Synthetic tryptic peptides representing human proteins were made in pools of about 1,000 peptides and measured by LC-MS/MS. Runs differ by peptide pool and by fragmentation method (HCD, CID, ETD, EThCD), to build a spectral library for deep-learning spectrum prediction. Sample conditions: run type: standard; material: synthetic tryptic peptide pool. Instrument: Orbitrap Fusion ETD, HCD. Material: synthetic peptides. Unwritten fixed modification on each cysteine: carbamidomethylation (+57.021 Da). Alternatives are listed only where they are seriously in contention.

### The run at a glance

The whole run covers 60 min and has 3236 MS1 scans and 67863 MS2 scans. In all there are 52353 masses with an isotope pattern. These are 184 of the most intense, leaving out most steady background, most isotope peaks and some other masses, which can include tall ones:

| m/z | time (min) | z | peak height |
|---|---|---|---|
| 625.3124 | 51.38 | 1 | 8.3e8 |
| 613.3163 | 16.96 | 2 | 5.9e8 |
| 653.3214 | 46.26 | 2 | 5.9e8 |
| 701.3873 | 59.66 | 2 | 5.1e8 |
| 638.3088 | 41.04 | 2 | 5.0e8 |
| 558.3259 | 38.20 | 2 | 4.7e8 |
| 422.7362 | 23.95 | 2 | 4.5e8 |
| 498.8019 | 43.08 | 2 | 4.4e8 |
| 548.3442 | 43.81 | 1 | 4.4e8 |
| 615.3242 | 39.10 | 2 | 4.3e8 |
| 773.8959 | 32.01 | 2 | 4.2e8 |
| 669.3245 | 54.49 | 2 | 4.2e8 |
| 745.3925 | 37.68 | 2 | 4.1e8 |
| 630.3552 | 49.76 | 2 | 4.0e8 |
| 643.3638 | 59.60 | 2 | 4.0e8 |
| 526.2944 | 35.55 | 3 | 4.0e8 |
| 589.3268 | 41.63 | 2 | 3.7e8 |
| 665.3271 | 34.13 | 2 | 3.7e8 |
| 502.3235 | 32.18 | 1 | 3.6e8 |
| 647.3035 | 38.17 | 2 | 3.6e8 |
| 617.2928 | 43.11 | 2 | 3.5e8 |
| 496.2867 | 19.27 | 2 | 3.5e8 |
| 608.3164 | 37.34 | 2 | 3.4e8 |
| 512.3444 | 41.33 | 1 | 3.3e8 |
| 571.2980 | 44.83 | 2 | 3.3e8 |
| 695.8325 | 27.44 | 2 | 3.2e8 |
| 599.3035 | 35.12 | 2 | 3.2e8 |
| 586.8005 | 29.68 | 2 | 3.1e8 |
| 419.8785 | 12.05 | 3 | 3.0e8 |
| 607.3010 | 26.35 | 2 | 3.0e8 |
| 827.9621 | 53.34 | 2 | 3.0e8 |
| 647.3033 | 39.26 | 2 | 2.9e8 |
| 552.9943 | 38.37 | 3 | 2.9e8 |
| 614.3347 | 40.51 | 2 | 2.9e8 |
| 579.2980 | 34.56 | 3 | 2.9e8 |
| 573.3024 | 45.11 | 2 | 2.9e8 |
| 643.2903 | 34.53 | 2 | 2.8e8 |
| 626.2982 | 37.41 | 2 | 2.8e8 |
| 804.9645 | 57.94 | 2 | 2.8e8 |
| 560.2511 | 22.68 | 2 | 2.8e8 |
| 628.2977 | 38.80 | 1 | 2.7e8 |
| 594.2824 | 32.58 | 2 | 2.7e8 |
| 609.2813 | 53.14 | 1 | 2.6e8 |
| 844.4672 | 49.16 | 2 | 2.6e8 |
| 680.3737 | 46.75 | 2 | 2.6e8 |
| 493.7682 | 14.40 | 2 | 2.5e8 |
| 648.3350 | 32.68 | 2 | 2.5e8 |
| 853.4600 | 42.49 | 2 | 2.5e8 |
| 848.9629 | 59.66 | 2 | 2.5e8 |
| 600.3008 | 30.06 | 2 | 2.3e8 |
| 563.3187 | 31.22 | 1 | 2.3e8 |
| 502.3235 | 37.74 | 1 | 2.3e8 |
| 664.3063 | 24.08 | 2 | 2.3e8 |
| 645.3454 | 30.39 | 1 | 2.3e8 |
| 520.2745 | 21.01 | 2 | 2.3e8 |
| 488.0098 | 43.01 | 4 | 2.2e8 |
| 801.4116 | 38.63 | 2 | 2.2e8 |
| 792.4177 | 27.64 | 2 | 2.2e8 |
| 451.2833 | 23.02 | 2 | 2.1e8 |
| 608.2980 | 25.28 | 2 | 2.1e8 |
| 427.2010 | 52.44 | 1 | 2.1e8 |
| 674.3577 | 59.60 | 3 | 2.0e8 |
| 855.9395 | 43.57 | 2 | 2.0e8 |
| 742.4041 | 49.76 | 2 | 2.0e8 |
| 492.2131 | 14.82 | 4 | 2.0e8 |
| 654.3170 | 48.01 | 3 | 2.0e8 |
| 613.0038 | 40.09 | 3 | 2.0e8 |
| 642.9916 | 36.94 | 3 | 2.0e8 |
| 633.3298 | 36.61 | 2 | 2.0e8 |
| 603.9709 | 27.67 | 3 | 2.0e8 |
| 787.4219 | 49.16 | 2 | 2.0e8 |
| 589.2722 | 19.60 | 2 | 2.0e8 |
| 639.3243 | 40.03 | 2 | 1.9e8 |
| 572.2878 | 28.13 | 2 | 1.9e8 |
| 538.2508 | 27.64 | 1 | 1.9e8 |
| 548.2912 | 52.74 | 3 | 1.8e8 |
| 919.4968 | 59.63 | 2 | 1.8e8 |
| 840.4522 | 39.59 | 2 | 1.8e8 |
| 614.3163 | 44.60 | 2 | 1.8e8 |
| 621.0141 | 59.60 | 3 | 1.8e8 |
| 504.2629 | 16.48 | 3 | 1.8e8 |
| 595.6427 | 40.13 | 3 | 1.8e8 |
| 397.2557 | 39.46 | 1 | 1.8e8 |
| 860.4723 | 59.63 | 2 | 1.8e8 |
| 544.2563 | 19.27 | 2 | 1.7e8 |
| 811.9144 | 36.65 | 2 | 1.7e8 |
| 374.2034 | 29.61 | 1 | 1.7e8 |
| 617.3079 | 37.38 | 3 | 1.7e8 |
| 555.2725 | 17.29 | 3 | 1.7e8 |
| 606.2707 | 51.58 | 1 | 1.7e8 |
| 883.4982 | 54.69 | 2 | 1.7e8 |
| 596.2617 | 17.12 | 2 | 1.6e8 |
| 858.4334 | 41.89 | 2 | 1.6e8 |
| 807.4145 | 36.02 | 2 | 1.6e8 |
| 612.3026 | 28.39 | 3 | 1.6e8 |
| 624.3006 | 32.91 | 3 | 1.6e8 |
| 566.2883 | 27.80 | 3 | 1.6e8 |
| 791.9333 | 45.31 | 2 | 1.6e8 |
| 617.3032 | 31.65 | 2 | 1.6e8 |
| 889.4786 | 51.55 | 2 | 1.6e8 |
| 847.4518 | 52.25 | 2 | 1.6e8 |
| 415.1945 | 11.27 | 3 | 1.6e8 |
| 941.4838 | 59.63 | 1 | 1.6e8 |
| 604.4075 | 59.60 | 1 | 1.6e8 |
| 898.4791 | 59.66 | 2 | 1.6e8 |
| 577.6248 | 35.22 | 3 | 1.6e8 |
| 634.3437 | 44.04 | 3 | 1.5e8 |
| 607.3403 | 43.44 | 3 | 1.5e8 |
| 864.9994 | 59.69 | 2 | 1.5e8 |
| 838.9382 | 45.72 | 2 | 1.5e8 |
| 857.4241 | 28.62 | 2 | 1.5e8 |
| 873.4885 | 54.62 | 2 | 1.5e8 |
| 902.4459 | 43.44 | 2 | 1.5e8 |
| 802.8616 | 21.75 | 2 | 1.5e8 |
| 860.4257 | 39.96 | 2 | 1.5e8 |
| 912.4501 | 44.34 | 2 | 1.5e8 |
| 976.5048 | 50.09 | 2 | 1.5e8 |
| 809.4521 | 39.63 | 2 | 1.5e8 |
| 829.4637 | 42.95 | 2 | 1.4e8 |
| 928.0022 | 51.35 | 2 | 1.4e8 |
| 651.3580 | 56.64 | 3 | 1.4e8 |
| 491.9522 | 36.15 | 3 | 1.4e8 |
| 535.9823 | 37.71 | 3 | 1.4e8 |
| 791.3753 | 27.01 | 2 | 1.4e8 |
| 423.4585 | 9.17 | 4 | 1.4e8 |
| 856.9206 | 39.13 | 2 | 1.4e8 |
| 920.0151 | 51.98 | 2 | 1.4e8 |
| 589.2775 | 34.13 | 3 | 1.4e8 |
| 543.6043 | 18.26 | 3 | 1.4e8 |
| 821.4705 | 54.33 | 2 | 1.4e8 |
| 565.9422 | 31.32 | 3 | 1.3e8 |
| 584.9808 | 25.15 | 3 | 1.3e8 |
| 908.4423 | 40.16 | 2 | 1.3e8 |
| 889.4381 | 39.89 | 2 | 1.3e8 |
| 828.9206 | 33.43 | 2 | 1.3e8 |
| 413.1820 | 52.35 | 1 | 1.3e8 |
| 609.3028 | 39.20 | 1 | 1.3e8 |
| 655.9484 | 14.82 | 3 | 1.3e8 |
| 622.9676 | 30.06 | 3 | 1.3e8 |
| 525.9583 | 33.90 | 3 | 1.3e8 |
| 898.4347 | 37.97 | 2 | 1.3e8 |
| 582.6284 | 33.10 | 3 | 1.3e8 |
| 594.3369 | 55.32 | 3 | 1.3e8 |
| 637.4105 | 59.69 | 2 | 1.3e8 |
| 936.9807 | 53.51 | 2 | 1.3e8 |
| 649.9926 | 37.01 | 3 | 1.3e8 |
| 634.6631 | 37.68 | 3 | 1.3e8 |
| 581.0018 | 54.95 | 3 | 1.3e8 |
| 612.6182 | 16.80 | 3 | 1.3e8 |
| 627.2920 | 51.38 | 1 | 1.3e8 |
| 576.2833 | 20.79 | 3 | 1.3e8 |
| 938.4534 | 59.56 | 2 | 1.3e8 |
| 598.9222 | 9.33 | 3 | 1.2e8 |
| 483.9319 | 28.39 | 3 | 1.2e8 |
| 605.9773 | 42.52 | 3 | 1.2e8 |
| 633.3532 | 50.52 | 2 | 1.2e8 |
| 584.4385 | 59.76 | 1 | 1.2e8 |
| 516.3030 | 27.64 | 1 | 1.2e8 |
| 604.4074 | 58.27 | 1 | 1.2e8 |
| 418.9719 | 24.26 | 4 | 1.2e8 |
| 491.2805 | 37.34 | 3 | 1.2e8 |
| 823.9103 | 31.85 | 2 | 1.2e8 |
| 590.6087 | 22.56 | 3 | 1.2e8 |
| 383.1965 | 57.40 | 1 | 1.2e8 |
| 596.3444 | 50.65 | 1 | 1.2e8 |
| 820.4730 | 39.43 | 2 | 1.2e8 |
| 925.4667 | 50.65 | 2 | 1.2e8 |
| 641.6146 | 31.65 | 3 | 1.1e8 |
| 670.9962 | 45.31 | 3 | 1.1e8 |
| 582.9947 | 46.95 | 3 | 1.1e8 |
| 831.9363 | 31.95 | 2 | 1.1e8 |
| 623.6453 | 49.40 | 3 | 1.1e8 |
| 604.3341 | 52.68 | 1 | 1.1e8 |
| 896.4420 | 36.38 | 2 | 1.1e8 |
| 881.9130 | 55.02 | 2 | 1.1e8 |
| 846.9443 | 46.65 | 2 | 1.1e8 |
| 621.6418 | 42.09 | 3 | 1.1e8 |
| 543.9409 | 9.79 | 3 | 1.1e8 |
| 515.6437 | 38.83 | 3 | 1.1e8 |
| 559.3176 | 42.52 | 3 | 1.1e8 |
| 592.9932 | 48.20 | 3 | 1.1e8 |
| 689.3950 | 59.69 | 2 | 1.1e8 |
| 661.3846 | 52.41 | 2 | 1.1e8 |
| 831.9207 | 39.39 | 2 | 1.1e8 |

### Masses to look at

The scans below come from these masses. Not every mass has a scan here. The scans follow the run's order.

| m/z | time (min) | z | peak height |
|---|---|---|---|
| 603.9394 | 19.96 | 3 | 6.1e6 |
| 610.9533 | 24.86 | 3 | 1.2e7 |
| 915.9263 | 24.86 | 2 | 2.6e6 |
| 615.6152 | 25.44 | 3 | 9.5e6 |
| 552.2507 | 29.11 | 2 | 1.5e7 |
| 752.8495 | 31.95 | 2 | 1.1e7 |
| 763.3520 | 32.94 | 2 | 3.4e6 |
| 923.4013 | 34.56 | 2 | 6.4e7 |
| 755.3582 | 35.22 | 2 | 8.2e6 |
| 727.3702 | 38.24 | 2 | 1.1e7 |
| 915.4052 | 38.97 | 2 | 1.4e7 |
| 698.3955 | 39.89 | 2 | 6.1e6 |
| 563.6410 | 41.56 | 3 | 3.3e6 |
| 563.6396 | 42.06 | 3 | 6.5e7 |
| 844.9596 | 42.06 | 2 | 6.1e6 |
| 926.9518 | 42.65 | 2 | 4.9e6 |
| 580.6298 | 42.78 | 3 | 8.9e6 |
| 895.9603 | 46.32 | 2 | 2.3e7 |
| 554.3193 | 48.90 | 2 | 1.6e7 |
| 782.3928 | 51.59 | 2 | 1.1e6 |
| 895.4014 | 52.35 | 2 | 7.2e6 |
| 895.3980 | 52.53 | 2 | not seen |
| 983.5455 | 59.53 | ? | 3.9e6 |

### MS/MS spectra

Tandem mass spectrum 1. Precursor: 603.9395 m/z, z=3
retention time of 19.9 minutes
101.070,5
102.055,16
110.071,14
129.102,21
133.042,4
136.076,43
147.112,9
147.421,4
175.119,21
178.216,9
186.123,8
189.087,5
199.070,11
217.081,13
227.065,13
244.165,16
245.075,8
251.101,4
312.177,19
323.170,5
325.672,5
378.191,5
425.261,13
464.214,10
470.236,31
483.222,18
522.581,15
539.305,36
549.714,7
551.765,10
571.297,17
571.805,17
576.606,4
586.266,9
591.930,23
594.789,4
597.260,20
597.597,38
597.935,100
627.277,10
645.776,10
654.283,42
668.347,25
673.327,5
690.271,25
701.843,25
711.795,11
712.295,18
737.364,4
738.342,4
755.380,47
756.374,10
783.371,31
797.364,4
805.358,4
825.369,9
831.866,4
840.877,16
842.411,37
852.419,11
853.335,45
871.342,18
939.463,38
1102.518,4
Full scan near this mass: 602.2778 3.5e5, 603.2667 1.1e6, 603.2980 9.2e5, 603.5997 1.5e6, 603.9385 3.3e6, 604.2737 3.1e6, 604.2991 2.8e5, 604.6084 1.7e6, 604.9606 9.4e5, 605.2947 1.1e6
Peptide call: EDYGKDYPSSENLHR (very strong, 99%)
Fragment assignments: 597.935 = parent-H2O+++; 755.380 = y6+; 853.335 = b7-H2O+; 136.076 = imm Y; 939.463 = y8+; 842.411 = y7+; 539.305 = y4+; 470.236 = y8++; 783.371 = y13++; 701.843 = y12++; 690.271 = b6-H2O+; 668.347 = y5+; 175.119 = y1+; 312.177 = y2+; 871.342 = b7+; 840.877 = y14++; 102.055 = a1+; 522.581 = y13+++; 110.071 = imm H; 217.081 = a2+; 227.065 = b2-H2O+; 425.261 = y3+; 464.214 = int. DYGK; 756.374 = y6+ 13C; 551.765 = y9++; 245.075 = b2+; 186.123 = int. GK; 673.327 = y11++; 325.672 = y5-H2O++; 378.191 = y6++; 738.342 = y6-NH3+; 737.364 = y6-H2O+; 1102.518 = y9+

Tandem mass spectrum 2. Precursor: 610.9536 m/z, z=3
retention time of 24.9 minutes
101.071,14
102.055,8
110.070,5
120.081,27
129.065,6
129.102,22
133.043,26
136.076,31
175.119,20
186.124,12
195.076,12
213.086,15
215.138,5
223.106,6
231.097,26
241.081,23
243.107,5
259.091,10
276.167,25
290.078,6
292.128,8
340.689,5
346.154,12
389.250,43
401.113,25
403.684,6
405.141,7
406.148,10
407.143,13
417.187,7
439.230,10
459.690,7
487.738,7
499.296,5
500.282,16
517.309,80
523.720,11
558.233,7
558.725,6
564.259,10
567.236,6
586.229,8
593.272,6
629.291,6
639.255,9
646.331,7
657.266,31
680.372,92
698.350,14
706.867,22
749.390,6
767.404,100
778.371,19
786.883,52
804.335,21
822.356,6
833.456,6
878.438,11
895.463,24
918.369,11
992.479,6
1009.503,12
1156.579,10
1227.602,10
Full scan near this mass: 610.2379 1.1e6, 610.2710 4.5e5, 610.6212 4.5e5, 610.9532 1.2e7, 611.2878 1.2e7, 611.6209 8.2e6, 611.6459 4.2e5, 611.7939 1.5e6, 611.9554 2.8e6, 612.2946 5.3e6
Peptide call: EECGKAFNQSYQLTR (very strong, 99%)
Fragment assignments: 767.404 = y6+; 680.372 = y5+; 517.309 = y4+; 786.883 = y13++; 389.250 = y3+; 136.076 = imm Y; 657.266 = b6-H2O+; 120.081 = imm F; 231.097 = a2+; 133.043 = imm C(cam); 276.167 = y2+; 401.113 = b3-H2O+; 895.463 = y7+; 241.081 = b2-H2O+; 706.867 = y12++; 804.335 = b7-H2O+; 175.119 = y1+; 500.282 = y4-NH3+; 698.350 = y12-NH3++; 101.071 = imm Q; 1009.503 = y8+; 346.154 = int. CGK; 186.124 = y3-H2O++; 918.369 = b8-H2O+; 878.438 = y7-NH3+; 523.720 = b9-H2O++; 439.230 = y7-H2O++; 1227.602 = y10+; 1156.579 = y9+; 259.091 = b2+; 586.229 = b5-H2O+; 102.055 = a1+; 292.128 = int. YQ; 417.187 = int. CGKA; 459.690 = b8-H2O++; 992.479 = y8-NH3+; 749.390 = y6-H2O+; 567.236 = b10-H2O++; 290.078 = int. EC; 340.689 = y5++; 215.138 = int. LT; 243.107 = int. NQ; 499.296 = y4-H2O+

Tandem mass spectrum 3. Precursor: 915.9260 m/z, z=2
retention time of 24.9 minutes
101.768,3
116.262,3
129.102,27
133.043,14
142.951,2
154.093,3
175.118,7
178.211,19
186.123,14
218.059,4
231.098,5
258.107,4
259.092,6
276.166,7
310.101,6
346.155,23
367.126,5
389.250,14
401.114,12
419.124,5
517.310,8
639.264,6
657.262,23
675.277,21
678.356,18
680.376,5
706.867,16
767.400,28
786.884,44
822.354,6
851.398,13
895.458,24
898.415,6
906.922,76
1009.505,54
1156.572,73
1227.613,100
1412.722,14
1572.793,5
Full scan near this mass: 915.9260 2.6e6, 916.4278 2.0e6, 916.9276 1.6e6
The same neutral mass as scan 2, in a different charge state and at about the same time. The peaks in common include that scan's y5+, y6+, y7+, y8+, y9+, y10+, y12++ and y13++.
Peptide call: EECGKAFNQSYQLTR (very strong, 99%)
Fragment assignments: 1227.613 = y10+; 906.922 = parent-H2O++; 1156.572 = y9+; 1009.505 = y8+; 786.884 = y13++; 767.400 = y6+; 895.458 = y7+; 657.262 = b6-H2O+; 346.155 = int. CGK; 675.277 = b6+; 678.356 = y11++; 706.867 = y12++; 1412.722 = y12+; 186.123 = int. GK; 389.250 = y3+; 133.043 = imm C(cam); 851.398 = y14++; 401.114 = b3-H2O+; 517.310 = y4+; 175.118 = y1+; 276.166 = y2+; 822.354 = b7+; 259.092 = b2+; 680.376 = y5+; 231.098 = a2+; 419.124 = b3+; 218.059 = int. CG

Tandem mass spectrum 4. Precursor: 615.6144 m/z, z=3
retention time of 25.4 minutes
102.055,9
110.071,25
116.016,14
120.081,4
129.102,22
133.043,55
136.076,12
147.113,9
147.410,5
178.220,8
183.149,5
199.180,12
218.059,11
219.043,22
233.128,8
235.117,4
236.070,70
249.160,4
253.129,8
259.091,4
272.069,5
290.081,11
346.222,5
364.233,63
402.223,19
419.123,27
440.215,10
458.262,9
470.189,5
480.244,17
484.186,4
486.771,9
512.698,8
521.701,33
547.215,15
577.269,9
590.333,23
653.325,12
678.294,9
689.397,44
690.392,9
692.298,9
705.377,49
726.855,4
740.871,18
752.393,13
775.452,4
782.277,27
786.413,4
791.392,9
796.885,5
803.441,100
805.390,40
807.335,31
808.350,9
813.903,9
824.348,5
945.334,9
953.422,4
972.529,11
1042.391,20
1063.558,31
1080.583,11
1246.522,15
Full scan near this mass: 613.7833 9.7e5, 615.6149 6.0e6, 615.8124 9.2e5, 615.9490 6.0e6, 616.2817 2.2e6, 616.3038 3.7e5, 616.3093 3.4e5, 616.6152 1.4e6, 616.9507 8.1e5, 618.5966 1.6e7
Peptide call: IIHPEVNPYKCEECG (very strong, 99%)
Fragment assignments: 803.441 = b7+; 236.070 = y2+; 364.233 = b3+; 133.043 = imm C(cam); 689.397 = b6+; 805.390 = b13++; 521.701 = y8++; 807.335 = int. PYKCEE; 1063.558 = b9+; 782.277 = y6+; 419.123 = int. CEE; 110.071 = imm H; 590.333 = b5+; 1042.391 = y8+; 402.223 = b7++; 740.871 = b12++; 547.215 = int. KCEE; 199.180 = a2+; 136.076 = imm Y; 290.081 = int. CE; 218.059 = y2-H2O+; 440.215 = int. PEVN; 102.055 = imm E; 690.392 = b6+ 13C; 808.350 = int. PYKCEE 13C; 678.294 = int. PYKCE; 945.334 = y7+; 512.698 = y8-H2O++; 272.069 = int. CE-H2O; 796.885 = b13-NH3++; 346.222 = b3-H2O+; 786.413 = b7-NH3+; 775.452 = a7+; 235.117 = int. HP; 259.091 = int. EE

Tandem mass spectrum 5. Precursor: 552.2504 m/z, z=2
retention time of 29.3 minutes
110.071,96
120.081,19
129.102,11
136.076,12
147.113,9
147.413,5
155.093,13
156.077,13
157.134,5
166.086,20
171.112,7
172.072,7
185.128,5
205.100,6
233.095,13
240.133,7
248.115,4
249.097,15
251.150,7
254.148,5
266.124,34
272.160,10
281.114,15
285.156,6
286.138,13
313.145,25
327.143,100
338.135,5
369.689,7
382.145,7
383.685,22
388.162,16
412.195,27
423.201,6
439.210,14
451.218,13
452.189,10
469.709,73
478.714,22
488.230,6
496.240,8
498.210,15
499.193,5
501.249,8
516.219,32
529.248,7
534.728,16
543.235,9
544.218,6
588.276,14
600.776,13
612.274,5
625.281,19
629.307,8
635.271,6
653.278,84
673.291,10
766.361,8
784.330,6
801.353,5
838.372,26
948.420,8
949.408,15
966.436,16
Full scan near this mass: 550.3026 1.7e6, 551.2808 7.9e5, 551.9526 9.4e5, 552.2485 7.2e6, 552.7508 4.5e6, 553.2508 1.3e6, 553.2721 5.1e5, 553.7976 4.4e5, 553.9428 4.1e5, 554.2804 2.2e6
Peptide call: HQSYHIGDF (very strong, 99%)
Fragment assignments: 327.143 = b5++; 110.071 = imm H; 653.278 = b5+; 469.709 = b8++; 266.124 = b2+; 516.219 = b4+; 412.195 = b7++; 838.372 = y7+; 383.685 = b6++; 166.086 = y1+; 625.281 = a5+; 120.081 = imm F; 388.162 = int. SYH; 966.436 = y8+; 249.097 = b2-NH3+; 281.114 = y2+; 498.210 = b4-H2O+; 949.408 = y8-NH3+; 588.276 = y5+; 286.138 = int. IGD; 451.218 = y4+; 136.076 = imm Y; 948.420 = y8-H2O+; 501.249 = int. SYHI; 766.361 = b6+; 251.150 = int. HI; 171.112 = int. IG; 488.230 = a4+; 635.271 = b5-H2O+; 423.201 = int. HIGD; 338.135 = y3+; 499.193 = b4-NH3+; 248.115 = b2-H2O+

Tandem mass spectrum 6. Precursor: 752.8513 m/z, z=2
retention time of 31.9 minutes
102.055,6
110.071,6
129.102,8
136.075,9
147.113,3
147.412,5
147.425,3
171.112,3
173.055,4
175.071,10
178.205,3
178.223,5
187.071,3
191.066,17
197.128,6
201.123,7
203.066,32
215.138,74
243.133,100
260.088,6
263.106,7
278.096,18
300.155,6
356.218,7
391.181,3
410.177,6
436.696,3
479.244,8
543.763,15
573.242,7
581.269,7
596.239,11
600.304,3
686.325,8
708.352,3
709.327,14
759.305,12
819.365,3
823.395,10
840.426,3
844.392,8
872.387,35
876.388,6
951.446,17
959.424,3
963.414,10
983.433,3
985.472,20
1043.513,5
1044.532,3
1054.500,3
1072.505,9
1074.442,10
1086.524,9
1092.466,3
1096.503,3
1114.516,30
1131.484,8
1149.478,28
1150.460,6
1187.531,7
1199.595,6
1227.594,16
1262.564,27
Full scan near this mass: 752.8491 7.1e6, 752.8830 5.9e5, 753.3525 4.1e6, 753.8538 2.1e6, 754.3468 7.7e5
Peptide call: LELGESGHQYLSDG (very strong, 99%)
Fragment assignments: 243.133 = b2+; 215.138 = a2+; 203.066 = int. SD; 1114.516 = b10+; 1149.478 = y11+; 1262.564 = y12+; 278.096 = y3+; 951.446 = b9+; 191.066 = y2+; 1227.594 = b11+; 175.071 = int. SD-CO; 1074.442 = y10-H2O+; 963.414 = y9+; 823.395 = b8+; 1086.524 = a10+; 136.075 = imm Y; 686.325 = b7+; 1131.484 = y11-H2O+; 356.218 = b3+; 201.123 = int. LS; 410.177 = y7++; 110.071 = imm H; 260.088 = y3-H2O+; 102.055 = imm E; 876.388 = y8+; 300.155 = int. ELG; 1199.595 = a11+; 173.055 = y2-H2O+; 187.071 = int. GE; 171.112 = int. LG; 1092.466 = y10+; 1096.503 = b10-H2O+; 819.365 = y7+; 391.181 = y4+

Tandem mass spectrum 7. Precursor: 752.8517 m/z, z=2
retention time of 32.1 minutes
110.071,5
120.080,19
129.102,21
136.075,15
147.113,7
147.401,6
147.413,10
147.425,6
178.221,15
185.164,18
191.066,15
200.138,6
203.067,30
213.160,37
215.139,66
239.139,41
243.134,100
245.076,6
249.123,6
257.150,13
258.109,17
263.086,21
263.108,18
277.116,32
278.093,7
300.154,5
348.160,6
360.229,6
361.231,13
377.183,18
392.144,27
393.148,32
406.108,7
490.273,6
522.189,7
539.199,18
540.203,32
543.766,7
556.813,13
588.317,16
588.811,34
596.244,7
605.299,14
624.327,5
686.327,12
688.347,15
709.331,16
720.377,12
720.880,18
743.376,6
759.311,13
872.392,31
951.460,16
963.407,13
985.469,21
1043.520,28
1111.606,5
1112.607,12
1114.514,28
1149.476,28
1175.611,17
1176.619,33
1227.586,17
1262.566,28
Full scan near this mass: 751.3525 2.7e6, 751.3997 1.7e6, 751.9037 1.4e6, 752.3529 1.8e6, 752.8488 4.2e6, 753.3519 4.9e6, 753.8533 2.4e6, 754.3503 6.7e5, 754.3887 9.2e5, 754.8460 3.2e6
Same precursor as scan 6 and at about the same time. Recurring here: scan 6's b9+, b10+, b11+, y2+, y3+, y9+, y11+ and y12+.
Peptide call: LELGESGHQYLSDG (very strong, 99%)
Fragment assignments: 243.134 = b2+; 215.139 = a2+; 1149.476 = y11+; 1114.514 = b10+; 1262.566 = y12+; 1227.586 = b11+; 951.460 = b9+; 191.066 = y2+; 136.075 = imm Y; 605.299 = b11-H2O++; 963.407 = y9+; 686.327 = b7+; 278.093 = y3+; 110.071 = imm H; 300.154 = int. ELG

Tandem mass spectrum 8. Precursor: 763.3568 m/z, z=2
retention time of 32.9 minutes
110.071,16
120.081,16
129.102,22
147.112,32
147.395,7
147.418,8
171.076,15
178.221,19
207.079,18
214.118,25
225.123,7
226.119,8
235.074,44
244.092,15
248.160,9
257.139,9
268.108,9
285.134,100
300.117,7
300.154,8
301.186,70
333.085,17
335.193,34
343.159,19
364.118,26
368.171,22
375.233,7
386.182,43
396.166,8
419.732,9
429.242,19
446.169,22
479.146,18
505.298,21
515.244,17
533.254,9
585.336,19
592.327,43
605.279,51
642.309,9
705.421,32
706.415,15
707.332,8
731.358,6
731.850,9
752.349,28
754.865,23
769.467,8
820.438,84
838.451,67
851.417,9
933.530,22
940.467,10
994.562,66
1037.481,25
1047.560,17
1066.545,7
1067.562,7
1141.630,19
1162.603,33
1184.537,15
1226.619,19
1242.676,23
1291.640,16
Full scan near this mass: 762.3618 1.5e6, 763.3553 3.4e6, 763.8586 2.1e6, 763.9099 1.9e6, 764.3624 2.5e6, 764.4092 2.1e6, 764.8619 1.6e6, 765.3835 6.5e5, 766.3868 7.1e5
Peptide call: M[+15.9949]SEDNIDLSGLSTK (very strong, 99%)
Fragment assignments: 820.438 = y8+; 235.074 = b2+; 592.327 = y6+; 335.193 = y3+; 1162.603 = y11+; 147.112 = y1+; 705.421 = y7+; 364.118 = b3+; 933.530 = y9+; 129.102 = y1-H2O+; 505.298 = y5+; 343.159 = int. DNI; 207.079 = a2+; 479.146 = b4+; 1047.560 = y10+; 1291.640 = y12+; 706.415 = y7+ 13C; 171.076 = b2-CH4SO+; 731.850 = parent-CH4SO++ 13C; 248.160 = y2+; 300.117 = b3-CH4SO+; 731.358 = parent-CH4SO++

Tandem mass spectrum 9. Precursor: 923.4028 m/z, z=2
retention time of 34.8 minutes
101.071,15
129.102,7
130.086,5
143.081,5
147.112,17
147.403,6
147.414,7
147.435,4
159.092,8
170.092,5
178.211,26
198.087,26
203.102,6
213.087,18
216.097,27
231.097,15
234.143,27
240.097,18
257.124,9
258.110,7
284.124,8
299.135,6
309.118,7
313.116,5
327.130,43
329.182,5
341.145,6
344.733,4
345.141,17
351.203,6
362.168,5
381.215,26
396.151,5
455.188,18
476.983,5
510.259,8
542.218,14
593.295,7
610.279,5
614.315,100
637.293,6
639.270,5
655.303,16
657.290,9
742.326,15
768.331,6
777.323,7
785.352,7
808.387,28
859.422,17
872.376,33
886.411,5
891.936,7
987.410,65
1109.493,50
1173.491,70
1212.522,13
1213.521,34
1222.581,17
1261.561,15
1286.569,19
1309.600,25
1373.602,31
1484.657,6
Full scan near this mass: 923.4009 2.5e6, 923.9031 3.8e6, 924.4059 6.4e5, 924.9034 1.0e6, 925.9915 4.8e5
Peptide call: GGTEQSLWDSQM[+15.9949]EFSK (very strong, 99%)
Fragment assignments: 1173.491 = y9+; 987.410 = y8+; 1109.493 = y9-CH4SO+; 327.130 = b4-H2O+; 872.376 = y7+; 1373.602 = y11+; 808.387 = y7-CH4SO+; 234.143 = y2+; 216.097 = b3+; 198.087 = b3-H2O+; 381.215 = y3+; 1309.600 = y11-CH4SO+; 1286.569 = y10+; 455.188 = b5-H2O+; 213.087 = int. TE-H2O; 240.097 = int. EQ-H2O; 1222.581 = y10-CH4SO+; 345.141 = b4+; 147.112 = y1+; 655.303 = b7-H2O+; 742.326 = y12-H2O++; 231.097 = int. TE; 101.071 = imm Q; 542.218 = b6-H2O+; 657.290 = y5+; 159.092 = imm W; 510.259 = y4+; 129.102 = y1-H2O+; 258.110 = int. EQ; 785.352 = y6+; 593.295 = y5-CH4SO+; 1484.657 = y12-NH3+; 768.331 = y6-NH3+; 203.102 = int. TE-CO; 329.182 = int. QSL; 130.086 = y1-NH3+; 639.270 = y5-H2O+

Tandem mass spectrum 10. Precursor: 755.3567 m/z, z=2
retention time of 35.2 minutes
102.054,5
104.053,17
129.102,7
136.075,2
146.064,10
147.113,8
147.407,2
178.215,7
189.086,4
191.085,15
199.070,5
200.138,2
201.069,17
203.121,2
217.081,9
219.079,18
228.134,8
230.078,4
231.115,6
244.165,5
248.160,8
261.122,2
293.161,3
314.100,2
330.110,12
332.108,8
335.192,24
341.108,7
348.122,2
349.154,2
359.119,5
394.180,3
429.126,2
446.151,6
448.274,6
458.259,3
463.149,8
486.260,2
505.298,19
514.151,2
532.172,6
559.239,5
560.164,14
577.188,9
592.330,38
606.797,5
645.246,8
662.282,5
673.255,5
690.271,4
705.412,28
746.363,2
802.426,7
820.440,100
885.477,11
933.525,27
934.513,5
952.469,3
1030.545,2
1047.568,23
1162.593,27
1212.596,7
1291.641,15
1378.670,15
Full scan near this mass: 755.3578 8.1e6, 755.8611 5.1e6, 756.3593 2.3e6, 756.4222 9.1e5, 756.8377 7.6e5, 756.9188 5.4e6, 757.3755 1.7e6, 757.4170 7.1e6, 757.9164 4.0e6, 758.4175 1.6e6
Relative to scan 8, this peptide measures about 16.00 Da lighter. Recurring here: that scan's y5+, y6+, y7+, y8+, y9+, y10+, y11+ and y12+. Moved by the same mass: scan 8's b2+ to 219.079, b3+ to 348.122, b4+ to 463.149.
Peptide call: MSEDNIDLSGLSTK (very strong, 99%)
Fragment assignments: 820.440 = y8+; 592.330 = y6+; 705.412 = y7+; 933.525 = y9+; 1162.593 = y11+; 335.192 = y3+; 1047.568 = y10+; 505.298 = y5+; 219.079 = b2+; 201.069 = b2-H2O+; 104.053 = imm M; 1291.641 = y12+; 191.085 = a2+; 1378.670 = y13+; 560.164 = b5-NH3+; 330.110 = b3-H2O+; 577.188 = b5+; 217.081 = int. SE; 228.134 = int. NI; 147.113 = y1+; 248.160 = y2+; 463.149 = b4+; 332.108 = int. SED; 129.102 = y1-H2O+; 341.108 = int. EDN-H2O; 802.426 = y8-H2O+; 446.151 = int. SEDN; 448.274 = y4+; 673.255 = b6-NH3+; 359.119 = int. EDN; 102.054 = imm E; 199.070 = int. SE-H2O; 662.282 = a6+; 934.513 = y9+ 13C; 690.271 = b6+; 230.078 = int. DN; 189.086 = int. ST; 458.259 = y9-H2O++; 348.122 = b3+; 1030.545 = y10-NH3+; 200.138 = int. NI-CO; 314.100 = int. SED-H2O

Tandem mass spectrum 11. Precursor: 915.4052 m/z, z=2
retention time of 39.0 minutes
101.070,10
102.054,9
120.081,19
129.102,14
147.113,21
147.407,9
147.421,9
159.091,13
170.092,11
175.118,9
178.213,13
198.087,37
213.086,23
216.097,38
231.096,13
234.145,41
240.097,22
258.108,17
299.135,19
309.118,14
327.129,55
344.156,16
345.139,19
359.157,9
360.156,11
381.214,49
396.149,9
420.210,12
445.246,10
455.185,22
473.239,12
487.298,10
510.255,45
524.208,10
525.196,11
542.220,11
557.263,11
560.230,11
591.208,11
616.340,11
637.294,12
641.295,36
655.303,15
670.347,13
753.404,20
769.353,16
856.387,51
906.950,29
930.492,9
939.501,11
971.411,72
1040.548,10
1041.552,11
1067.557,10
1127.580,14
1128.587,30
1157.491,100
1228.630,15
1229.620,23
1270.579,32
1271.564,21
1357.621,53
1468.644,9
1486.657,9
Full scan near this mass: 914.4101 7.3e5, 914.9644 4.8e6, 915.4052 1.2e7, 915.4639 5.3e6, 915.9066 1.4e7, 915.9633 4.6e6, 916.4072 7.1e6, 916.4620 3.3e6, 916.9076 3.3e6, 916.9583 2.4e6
Against scan 9, this peptide measures about 16.00 Da lighter. The peaks in common include that scan's b3+, b4+, y1+, y2+, y3+ and y4+. Moved by the same mass: scan 9's y5+ to 641.295, y6+ to 769.353, y7+ to 856.387, y8+ to 971.411, y9+ to 1157.491.
Peptide call: GGTEQSLWDSQMEFSK (very strong, 99%)
Fragment assignments: 1157.491 = y9+; 971.411 = y8+; 327.129 = b4-H2O+; 856.387 = y7+; 381.214 = y3+; 510.255 = y4+; 234.145 = y2+; 216.097 = b3+; 198.087 = b3-H2O+; 641.295 = y5+; 1270.579 = y10+; 213.086 = int. TE-H2O; 455.185 = b5-H2O+; 240.097 = int. EQ-H2O; 1271.564 = y10+ 13C; 147.113 = y1+; 345.139 = b4+; 120.081 = imm F; 258.108 = int. EQ; 769.353 = y6+; 655.303 = b7-H2O+; 129.102 = y1-H2O+; 159.091 = imm W; 231.096 = int. TE; 542.220 = b6-H2O+; 560.230 = b6+; 101.070 = imm Q; 359.157 = int. TEQ; 1468.644 = y12-NH3+; 102.054 = imm E

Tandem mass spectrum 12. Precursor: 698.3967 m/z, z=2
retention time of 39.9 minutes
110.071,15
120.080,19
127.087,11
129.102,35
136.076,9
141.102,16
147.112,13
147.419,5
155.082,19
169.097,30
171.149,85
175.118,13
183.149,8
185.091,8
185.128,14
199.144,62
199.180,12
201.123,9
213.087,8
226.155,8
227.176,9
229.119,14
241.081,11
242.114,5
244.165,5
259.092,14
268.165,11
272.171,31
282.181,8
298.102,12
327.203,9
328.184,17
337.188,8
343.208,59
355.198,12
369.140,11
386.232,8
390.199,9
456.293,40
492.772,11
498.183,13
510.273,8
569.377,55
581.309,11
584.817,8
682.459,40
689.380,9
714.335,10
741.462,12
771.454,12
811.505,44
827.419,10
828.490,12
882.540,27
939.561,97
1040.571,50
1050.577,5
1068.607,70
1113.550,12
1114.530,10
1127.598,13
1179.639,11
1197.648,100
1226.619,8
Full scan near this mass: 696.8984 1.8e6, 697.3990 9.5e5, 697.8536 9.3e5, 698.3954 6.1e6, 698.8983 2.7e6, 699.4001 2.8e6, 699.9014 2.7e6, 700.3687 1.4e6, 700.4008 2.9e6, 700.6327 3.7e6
Peptide call: VVEEGAEILLAPR (very strong, 99%)
Fragment assignments: 1197.648 = y11+; 939.561 = y9+; 171.149 = a2+; 1068.607 = y10+; 199.144 = b2+; 343.208 = y3+; 569.377 = y5+; 811.505 = y7+; 456.293 = y4+; 682.459 = y6+; 272.171 = y2+; 169.097 = int. AP; 882.540 = y8+; 328.184 = b3+; 141.102 = int. AP-CO; 229.119 = int. VE; 185.128 = int. LA; 259.092 = int. EE; 175.118 = y1+; 199.180 = int. IL-CO; 241.081 = int. EE-H2O; 1179.639 = y11-H2O+; 714.335 = b7+; 827.419 = b8+; 227.176 = int. IL; 201.123 = int. VE-CO; 282.181 = int. LAP

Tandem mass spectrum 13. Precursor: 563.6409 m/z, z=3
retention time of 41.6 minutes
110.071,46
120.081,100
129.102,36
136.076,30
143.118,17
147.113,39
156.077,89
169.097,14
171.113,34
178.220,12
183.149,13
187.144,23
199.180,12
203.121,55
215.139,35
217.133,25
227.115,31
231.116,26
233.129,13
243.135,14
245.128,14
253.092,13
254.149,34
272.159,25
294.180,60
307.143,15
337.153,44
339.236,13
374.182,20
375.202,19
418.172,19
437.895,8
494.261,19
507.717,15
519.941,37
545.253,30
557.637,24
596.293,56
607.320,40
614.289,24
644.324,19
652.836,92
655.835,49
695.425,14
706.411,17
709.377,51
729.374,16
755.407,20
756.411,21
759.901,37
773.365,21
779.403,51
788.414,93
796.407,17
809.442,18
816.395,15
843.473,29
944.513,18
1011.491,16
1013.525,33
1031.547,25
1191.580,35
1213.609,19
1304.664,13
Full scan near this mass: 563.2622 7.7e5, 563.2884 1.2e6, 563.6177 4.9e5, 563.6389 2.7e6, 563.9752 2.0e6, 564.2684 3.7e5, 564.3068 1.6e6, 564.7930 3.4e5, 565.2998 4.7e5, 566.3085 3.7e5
Peptide call: IGTLLCSTHVLAEFK (very strong, 99%)
Fragment assignments: 120.081 = imm F; 788.414 = y14++; 652.836 = y11++; 294.180 = y2+; 596.293 = y10++; 709.377 = y12++; 779.403 = y14-H2O++; 110.071 = imm H; 147.113 = y1+; 759.901 = y13++; 129.102 = y1-H2O+; 1191.580 = y10+; 215.139 = int. TL; 171.113 = b2+; 254.149 = b3-H2O+; 843.473 = y7+; 272.159 = b3+; 1031.547 = y9+; 557.637 = parent-H2O+++; 187.144 = int. TL-CO; 494.261 = y4+; 644.324 = y11-NH3++; 944.513 = y8+; 706.411 = y6+; 143.118 = a2+; 1304.664 = y11+

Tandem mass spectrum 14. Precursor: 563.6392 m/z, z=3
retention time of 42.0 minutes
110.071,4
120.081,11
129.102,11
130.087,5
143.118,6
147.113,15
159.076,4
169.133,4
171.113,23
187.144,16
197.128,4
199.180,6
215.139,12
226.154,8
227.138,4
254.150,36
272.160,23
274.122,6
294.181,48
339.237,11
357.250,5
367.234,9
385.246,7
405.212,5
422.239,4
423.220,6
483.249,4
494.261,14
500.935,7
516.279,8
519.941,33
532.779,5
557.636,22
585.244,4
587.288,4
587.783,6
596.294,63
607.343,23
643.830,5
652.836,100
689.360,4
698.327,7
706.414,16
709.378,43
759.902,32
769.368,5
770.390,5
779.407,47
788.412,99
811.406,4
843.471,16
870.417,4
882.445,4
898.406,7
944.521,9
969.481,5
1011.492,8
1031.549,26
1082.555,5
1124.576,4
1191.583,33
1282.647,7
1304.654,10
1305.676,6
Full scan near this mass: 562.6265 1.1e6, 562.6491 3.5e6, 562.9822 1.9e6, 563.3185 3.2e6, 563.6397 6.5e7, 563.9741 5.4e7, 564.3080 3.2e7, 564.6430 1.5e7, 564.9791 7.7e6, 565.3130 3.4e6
Same precursor as scan 13 and at about the same time. Recurring here: that scan's y9+, y10+, y10++, y11+, y11++, y12++, y13++ and y14++.
Peptide call: IGTLLCSTHVLAEFK (very strong, 99%)
Fragment assignments: 652.836 = y11++; 788.412 = y14++; 596.294 = y10++; 294.181 = y2+; 779.407 = y14-H2O++; 709.378 = y12++; 254.150 = b3-H2O+; 1191.583 = y10+; 759.902 = y13++; 1031.549 = y9+; 272.160 = b3+; 171.113 = b2+; 607.343 = y5+; 557.636 = parent-H2O+++; 706.414 = y6+; 843.471 = y7+; 187.144 = int. TL-CO; 147.113 = y1+; 494.261 = y4+; 215.139 = int. TL; 120.081 = imm F; 129.102 = y1-H2O+; 1304.654 = y11+; 367.234 = b4-H2O+; 944.521 = y8+; 516.279 = y9++; 385.246 = b4+; 143.118 = a2+; 423.220 = y3+; 274.122 = int. LC; 1305.676 = y11+ 13C; 587.783 = y10-NH3++; 130.087 = y1-NH3+; 357.250 = a4+; 1082.555 = b10+; 643.830 = y11-H2O++; 532.779 = b10-H2O++; 405.212 = y3-H2O+; 197.128 = int. TL-H2O; 483.249 = b9-H2O++; 110.071 = imm H; 587.288 = y10-H2O++; 422.239 = y7++; 159.076 = int. GT

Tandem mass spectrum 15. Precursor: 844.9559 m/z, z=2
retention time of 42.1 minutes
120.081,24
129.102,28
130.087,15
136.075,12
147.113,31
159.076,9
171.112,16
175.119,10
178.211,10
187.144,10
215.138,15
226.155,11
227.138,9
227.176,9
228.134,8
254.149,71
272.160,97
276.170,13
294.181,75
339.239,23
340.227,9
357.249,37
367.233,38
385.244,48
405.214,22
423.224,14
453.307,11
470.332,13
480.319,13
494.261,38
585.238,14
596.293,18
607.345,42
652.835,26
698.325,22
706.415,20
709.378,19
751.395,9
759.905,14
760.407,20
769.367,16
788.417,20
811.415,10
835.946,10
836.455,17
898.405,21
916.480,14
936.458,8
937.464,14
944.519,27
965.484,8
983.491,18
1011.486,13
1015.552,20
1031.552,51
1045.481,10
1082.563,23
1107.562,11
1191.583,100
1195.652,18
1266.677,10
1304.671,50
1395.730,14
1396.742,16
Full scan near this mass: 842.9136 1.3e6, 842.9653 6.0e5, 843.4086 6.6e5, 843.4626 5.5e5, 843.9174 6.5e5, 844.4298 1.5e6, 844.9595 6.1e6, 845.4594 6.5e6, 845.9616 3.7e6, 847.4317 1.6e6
The same neutral mass as scan 14, at another charge and at about the same time. Recurring here: scan 14's y9+, y10+, y10++, y11+, y11++, y12++, y13++ and y14++.
Peptide call: IGTLLCSTHVLAEFK (very strong, 99%)
Fragment assignments: 1191.583 = y10+; 272.160 = b3+; 294.181 = y2+; 254.149 = b3-H2O+; 1031.552 = y9+; 1304.671 = y11+; 385.244 = b4+; 607.345 = y5+; 494.261 = y4+; 367.233 = b4-H2O+; 357.249 = a4+; 147.113 = y1+; 129.102 = y1-H2O+; 944.519 = y8+; 652.835 = y11++; 120.081 = imm F; 1082.563 = b10+; 405.214 = y3-H2O+; 788.417 = y14++; 760.407 = y13++ 13C; 706.415 = y6+; 709.378 = y12++; 983.491 = b9+; 596.293 = y10++; 1195.652 = b11+; 836.455 = parent-H2O++ 13C; 1396.742 = b13+ 13C; 171.112 = b2+; 215.138 = int. TL; 130.087 = y1-NH3+; 1395.730 = b13+; 759.905 = y13++; 423.224 = y3+; 276.170 = y2-H2O+; 480.319 = b5-H2O+; 1266.677 = b12+; 835.946 = parent-H2O++; 187.144 = int. TL-CO; 227.176 = int. LL; 159.076 = int. GT; 751.395 = y13-NH3++; 965.484 = b9-H2O+

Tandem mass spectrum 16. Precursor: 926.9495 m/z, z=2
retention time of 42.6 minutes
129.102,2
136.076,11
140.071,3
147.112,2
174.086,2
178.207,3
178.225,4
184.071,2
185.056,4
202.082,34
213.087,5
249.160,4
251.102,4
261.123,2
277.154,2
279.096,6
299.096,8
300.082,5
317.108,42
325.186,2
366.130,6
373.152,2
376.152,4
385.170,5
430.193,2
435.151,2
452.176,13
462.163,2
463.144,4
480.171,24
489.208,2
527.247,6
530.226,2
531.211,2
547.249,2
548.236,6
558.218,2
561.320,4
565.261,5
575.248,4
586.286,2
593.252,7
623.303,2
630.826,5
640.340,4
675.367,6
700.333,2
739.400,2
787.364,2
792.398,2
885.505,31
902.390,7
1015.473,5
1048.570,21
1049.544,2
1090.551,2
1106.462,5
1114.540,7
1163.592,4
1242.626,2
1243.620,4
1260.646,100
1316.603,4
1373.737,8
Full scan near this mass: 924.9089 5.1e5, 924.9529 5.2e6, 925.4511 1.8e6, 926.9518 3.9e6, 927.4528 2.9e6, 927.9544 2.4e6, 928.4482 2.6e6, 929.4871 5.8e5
Peptide call: NSDYLPDYPLNSDLVK (very strong, 99%)
Fragment assignments: 1260.646 = y11+; 317.108 = b3+; 202.082 = b2+; 885.505 = y8+; 480.171 = b4+; 1048.570 = y9+; 452.176 = a4+; 136.076 = imm Y; 299.096 = b3-H2O+; 1373.737 = y12+; 593.252 = b5+; 527.247 = int. PLNSD; 675.367 = y6+; 279.096 = int. DY; 366.130 = int. SDY; 300.082 = b3-NH3+; 630.826 = y11++; 565.261 = a5+; 213.087 = int. PD; 561.320 = y5+; 463.144 = b4-NH3+; 249.160 = int. YL-CO; 251.102 = int. DY-CO; 1163.592 = y10+; 376.152 = int. PDY; 575.248 = b5-H2O+; 1243.620 = y11-NH3+; 185.056 = b2-NH3+; 184.071 = b2-H2O+; 147.112 = y1+; 325.186 = int. PLN; 586.286 = int. PDYPL; 261.123 = int. YP; 277.154 = int. YL; 700.333 = int. PDYPLN; 462.163 = b4-H2O+; 129.102 = y1-H2O+; 430.193 = int. LNSD; 1242.626 = y11-H2O+; 174.086 = a2+

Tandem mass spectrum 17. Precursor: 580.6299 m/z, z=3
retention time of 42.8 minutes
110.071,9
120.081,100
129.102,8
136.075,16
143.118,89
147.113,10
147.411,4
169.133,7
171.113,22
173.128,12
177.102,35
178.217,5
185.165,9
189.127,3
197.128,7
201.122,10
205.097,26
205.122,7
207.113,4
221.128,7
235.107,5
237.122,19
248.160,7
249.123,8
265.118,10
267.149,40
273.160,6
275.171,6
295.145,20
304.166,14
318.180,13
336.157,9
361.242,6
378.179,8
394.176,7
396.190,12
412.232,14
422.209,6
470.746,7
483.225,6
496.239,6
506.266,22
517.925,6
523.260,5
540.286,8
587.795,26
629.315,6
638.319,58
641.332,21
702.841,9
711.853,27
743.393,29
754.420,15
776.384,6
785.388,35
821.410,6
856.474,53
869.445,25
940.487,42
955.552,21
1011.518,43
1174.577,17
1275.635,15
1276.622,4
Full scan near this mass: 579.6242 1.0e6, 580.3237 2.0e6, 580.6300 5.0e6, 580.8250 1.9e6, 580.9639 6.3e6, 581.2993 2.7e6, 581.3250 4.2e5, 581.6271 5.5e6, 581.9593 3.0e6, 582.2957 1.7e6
Peptide call: GIFFTYAADLTQHQK (very strong, 99%)
Fragment assignments: 120.081 = imm F; 143.118 = a2+; 638.319 = y11++; 1011.518 = y9+; 940.487 = y8+; 267.149 = int. FF-CO; 785.388 = y13++; 711.853 = y12++; 587.795 = y10++; 869.445 = y7+; 506.266 = y9++; 171.113 = b2+; 641.332 = y5+; 295.145 = int. FF; 237.122 = int. TY-CO; 1174.577 = y10+; 136.075 = imm Y; 1275.635 = y11+; 754.420 = y6+; 412.232 = y3+; 318.180 = b3+; 396.190 = int. FFT; 265.118 = int. TY; 147.113 = y1+; 110.071 = imm H; 336.157 = int. TYA; 702.841 = y12-H2O++; 129.102 = y1-H2O+; 378.179 = int. FFT-H2O; 249.123 = int. FT; 540.286 = y4+; 470.746 = y8++; 221.128 = int. FT-CO; 776.384 = y13-H2O++; 629.315 = y11-H2O++; 275.171 = y2+; 483.225 = int. FTYA; 523.260 = y4-NH3+; 235.107 = int. YA; 207.113 = int. YA-CO; 1276.622 = y11+ 13C

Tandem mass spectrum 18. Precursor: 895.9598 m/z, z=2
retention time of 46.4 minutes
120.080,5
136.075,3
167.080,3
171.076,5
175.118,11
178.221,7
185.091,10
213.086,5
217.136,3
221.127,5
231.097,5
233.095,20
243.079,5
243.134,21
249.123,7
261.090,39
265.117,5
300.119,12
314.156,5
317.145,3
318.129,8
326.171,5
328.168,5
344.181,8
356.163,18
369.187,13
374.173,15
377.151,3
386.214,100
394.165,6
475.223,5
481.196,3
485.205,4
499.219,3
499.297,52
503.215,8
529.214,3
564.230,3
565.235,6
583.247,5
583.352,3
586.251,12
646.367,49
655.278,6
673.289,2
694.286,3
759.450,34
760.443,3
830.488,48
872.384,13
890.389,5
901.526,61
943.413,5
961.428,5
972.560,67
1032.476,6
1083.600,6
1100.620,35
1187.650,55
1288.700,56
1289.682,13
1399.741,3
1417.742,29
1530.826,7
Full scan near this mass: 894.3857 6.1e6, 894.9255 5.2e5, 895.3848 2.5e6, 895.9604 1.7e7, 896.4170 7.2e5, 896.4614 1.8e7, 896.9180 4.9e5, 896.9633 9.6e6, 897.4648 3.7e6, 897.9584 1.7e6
Peptide call: EMLETSQAAALFLPNR (very strong, 99%)
Fragment assignments: 386.214 = y3+; 972.560 = y9+; 901.526 = y8+; 1288.700 = y12+; 1187.650 = y11+; 499.297 = y4+; 646.367 = y5+; 830.488 = y7+; 261.090 = b2+; 1100.620 = y10+; 759.450 = y6+; 1417.742 = y13+; 243.134 = int. LE; 233.095 = a2+; 356.163 = b3-H2O+; 374.173 = b3+; 872.384 = b8-H2O+; 1289.682 = y12+ 13C; 369.187 = y3-NH3+; 300.119 = int. ETS-H2O; 586.251 = b5-H2O+; 175.118 = y1+; 318.129 = int. ETS; 503.215 = b4+; 344.181 = int. LET; 1530.826 = y14+; 1083.600 = y10-NH3+; 890.389 = b8+; 231.097 = int. ET; 243.079 = b2-H2O+; 213.086 = int. ET-H2O; 475.223 = a4+; 120.080 = imm F; 326.171 = int. LET-H2O; 943.413 = b9-H2O+; 961.428 = b9+; 485.205 = b4-H2O+; 1399.741 = y13-H2O+; 317.145 = int. TSQ; 760.443 = y6+ 13C; 673.289 = b6-H2O+

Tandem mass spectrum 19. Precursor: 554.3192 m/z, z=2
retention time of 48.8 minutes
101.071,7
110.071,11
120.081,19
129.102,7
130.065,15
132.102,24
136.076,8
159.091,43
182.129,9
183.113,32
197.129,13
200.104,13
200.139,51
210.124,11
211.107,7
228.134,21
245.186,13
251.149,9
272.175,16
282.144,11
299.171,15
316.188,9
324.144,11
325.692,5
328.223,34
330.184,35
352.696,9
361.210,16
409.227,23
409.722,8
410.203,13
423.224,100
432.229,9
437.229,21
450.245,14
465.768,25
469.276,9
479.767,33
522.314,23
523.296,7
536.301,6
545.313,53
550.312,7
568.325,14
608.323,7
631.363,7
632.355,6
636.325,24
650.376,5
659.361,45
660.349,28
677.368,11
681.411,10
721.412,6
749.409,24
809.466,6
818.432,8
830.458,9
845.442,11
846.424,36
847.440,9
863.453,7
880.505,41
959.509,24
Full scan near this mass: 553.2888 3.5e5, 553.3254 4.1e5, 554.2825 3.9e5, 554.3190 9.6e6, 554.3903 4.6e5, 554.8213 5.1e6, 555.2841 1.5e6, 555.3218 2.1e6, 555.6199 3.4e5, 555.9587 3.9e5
Peptide call: QVAQLHWIL (very strong, 99%)
Fragment assignments: 423.224 = b7-H2O++; 545.313 = parent-H2O++; 200.139 = a2+; 659.361 = b6-H2O+; 159.091 = imm W; 880.505 = y7+; 846.424 = b7-NH3+; 330.184 = b6-H2O++; 479.767 = b8-H2O++; 660.349 = b6-NH3+; 959.509 = b8-NH3+; 132.102 = y1+; 228.134 = b2+; 437.229 = int. LHW; 299.171 = b3+; 568.325 = y4+; 450.245 = int. AQLH; 410.203 = b4-NH3+; 200.104 = int. AQ; 245.186 = y2+; 110.071 = imm H; 210.124 = b2-H2O+; 324.144 = int. HW; 677.368 = b6+; 282.144 = b3-NH3+; 845.442 = b7-H2O+; 681.411 = y5+; 847.440 = b7-NH3+ 13C; 432.229 = b7++; 251.149 = int. LH; 550.312 = y4-H2O+; 863.453 = b7+; 211.107 = b2-NH3+; 101.071 = a1+; 809.466 = y6+

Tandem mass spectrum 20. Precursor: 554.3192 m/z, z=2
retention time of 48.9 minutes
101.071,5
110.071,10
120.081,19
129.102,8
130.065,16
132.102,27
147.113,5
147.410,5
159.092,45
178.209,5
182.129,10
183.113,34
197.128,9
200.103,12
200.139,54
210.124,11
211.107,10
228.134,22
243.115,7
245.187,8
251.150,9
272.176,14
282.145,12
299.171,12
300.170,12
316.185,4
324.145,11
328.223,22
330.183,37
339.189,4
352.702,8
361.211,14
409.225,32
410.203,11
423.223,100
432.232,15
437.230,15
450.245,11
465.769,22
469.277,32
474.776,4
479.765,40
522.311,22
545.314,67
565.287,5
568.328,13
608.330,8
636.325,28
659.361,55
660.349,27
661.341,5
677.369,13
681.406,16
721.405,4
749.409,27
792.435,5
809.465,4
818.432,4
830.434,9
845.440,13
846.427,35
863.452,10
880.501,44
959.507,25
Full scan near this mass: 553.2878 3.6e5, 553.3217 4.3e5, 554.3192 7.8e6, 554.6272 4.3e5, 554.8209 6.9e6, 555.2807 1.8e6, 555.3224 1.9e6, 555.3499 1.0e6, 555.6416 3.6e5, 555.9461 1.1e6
Same precursor as scan 19 and at about the same time. The peaks in common include scan 19's b7+, b7++, y1+, y2+, y4+, y5+, y6+ and y7+.
Peptide call: QVAQLHWIL (very strong, 99%)
Fragment assignments: 423.223 = b7-H2O++; 545.314 = parent-H2O++; 659.361 = b6-H2O+; 200.139 = a2+; 159.092 = imm W; 880.501 = y7+; 479.765 = b8-H2O++; 330.183 = b6-H2O++; 846.427 = b7-NH3+; 132.102 = y1+; 660.349 = b6-NH3+; 959.507 = b8-NH3+; 228.134 = b2+; 681.406 = y5+; 432.232 = b7++; 437.230 = int. LHW; 272.176 = int. WI-CO; 845.440 = b7-H2O+; 568.328 = y4+; 677.369 = b6+; 282.145 = b3-NH3+; 300.170 = int. WI; 200.103 = int. AQ; 299.171 = b3+; 210.124 = b2-H2O+; 410.203 = b4-NH3+; 450.245 = int. AQLH; 324.145 = int. HW; 110.071 = imm H; 211.107 = b2-NH3+; 863.452 = b7+; 251.150 = int. LH; 245.187 = y2+; 792.435 = y6-NH3+; 661.341 = b6-NH3+ 13C; 565.287 = int. QLHW; 101.071 = a1+; 809.465 = y6+; 339.189 = b6++

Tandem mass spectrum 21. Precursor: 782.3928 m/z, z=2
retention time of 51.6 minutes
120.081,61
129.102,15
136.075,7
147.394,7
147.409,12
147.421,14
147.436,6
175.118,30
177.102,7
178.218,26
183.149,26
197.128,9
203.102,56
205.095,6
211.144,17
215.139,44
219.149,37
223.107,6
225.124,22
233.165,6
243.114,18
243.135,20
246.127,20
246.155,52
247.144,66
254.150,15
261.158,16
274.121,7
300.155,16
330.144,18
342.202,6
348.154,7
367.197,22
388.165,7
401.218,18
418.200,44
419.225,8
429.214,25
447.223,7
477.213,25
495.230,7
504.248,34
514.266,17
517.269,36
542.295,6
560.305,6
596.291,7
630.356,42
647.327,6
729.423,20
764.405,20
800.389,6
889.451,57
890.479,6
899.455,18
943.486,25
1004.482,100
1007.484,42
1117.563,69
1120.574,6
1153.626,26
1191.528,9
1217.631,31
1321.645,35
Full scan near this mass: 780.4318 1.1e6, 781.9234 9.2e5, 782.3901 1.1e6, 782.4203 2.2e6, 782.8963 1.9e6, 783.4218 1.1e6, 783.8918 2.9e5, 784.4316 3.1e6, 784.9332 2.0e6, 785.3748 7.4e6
Peptide call: unidentified

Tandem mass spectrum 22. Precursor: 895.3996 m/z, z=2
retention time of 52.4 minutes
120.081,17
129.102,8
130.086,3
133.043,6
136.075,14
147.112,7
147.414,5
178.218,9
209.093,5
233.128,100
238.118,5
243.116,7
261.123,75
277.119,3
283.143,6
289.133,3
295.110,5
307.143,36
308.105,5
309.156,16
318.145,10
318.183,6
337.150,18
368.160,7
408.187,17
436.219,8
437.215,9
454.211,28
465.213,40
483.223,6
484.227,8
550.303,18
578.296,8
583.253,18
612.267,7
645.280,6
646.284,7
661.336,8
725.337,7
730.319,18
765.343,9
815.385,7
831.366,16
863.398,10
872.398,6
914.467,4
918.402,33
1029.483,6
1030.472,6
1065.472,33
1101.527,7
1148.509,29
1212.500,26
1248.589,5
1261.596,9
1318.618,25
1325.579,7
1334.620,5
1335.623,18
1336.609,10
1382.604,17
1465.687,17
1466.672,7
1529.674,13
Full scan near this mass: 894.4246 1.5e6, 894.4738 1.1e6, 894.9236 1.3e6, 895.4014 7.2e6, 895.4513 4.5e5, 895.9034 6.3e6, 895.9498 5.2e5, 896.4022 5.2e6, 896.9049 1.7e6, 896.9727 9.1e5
Peptide call: PYFGIM[+15.9949]FSTFEFCK (very strong, 99%)
Fragment assignments: 233.128 = a2+; 261.123 = b2+; 465.213 = b4+; 307.143 = y2+; 1065.472 = y8+; 918.402 = y7+; 1148.509 = y9-CH4SO+; 454.211 = y3+; 1212.500 = y9+; 1318.618 = y11-CH4SO+; 550.303 = a5+; 583.253 = y4+; 730.319 = y5+; 408.187 = b3+; 120.081 = imm F; 1382.604 = y11+; 1465.687 = y12-CH4SO+; 831.366 = y6+; 136.075 = imm Y; 1529.674 = y12+; 863.398 = parent-CH4SO++; 318.145 = int. GIM[+15.9949]; 437.215 = a4+; 765.343 = y12++; 1261.596 = y10-CH4SO+; 578.296 = b5+; 661.336 = b6-CH4SO+; 129.102 = y1-H2O+; 368.160 = int. YFG; 1466.672 = y12-CH4SO+ 13C; 147.112 = y1+; 243.116 = b2-H2O+; 725.337 = b6+; 1325.579 = y10+; 483.223 = int. FSTF; 872.398 = b7+; 133.043 = imm C(cam); 318.183 = int. FGI; 295.110 = int. M[+15.9949]F; 308.105 = int. FC; 289.133 = y2-H2O+; 130.086 = y1-NH3+; 277.119 = int. FE

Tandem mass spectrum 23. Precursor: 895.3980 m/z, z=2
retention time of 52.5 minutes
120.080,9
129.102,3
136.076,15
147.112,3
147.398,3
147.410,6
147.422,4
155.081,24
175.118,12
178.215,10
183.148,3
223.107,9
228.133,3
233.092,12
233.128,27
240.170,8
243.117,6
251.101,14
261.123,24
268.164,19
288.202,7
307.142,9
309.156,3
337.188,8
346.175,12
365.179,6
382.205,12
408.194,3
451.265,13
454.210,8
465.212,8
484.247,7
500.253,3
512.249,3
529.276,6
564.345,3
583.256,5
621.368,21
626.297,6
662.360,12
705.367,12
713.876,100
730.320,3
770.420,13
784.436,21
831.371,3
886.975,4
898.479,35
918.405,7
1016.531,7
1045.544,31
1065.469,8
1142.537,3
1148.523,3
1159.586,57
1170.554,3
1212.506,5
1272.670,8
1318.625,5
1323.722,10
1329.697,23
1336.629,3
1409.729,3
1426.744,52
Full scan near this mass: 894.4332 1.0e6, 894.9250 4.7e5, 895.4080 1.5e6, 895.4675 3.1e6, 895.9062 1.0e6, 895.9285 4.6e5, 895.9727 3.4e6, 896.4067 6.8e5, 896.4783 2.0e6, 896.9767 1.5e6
Same precursor as scan 22 and at about the same time. The peaks in common include that scan's y2+, y3+, y4+, y5+, y6+, y7+, y8+ and y9+.
Peptide call: PYFGIM[+15.9949]FSTFEFCK (very strong, 99%)
Fragment assignments: 233.128 = a2+; 261.123 = b2+; 136.076 = imm Y; 120.080 = imm F; 307.142 = y2+; 465.212 = b4+; 454.210 = y3+; 1065.469 = y8+; 918.405 = y7+; 243.117 = b2-H2O+; 583.256 = y4+; 1318.625 = y11-CH4SO+; 1212.506 = y9+; 730.320 = y5+; 831.371 = y6+; 147.112 = y1+; 408.194 = b3+; 129.102 = y1-H2O+

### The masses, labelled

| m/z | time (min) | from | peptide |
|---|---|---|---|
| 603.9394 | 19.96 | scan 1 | EDYGKDYPSSENLHR |
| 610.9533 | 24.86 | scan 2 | EECGKAFNQSYQLTR |
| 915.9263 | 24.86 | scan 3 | EECGKAFNQSYQLTR |
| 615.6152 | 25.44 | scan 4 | IIHPEVNPYKCEECG |
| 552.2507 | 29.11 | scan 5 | HQSYHIGDF |
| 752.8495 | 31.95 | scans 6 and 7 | LELGESGHQYLSDG |
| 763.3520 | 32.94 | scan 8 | M[+15.9949]SEDNIDLSGLSTK |
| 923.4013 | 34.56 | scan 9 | GGTEQSLWDSQM[+15.9949]EFSK |
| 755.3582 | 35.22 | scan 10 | MSEDNIDLSGLSTK |
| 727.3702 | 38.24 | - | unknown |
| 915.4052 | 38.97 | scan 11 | GGTEQSLWDSQMEFSK |
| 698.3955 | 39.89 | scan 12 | VVEEGAEILLAPR |
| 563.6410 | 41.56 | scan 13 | IGTLLCSTHVLAEFK |
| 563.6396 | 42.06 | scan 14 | IGTLLCSTHVLAEFK |
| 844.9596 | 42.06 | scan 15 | IGTLLCSTHVLAEFK |
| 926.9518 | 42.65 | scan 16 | NSDYLPDYPLNSDLVK |
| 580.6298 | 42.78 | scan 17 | GIFFTYAADLTQHQK |
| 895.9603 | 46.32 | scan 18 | EMLETSQAAALFLPNR |
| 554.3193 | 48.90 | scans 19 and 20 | QVAQLHWIL |
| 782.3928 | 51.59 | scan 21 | unknown |
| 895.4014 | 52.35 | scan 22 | PYFGIM[+15.9949]FSTFEFCK |
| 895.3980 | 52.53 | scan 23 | PYFGIM[+15.9949]FSTFEFCK |
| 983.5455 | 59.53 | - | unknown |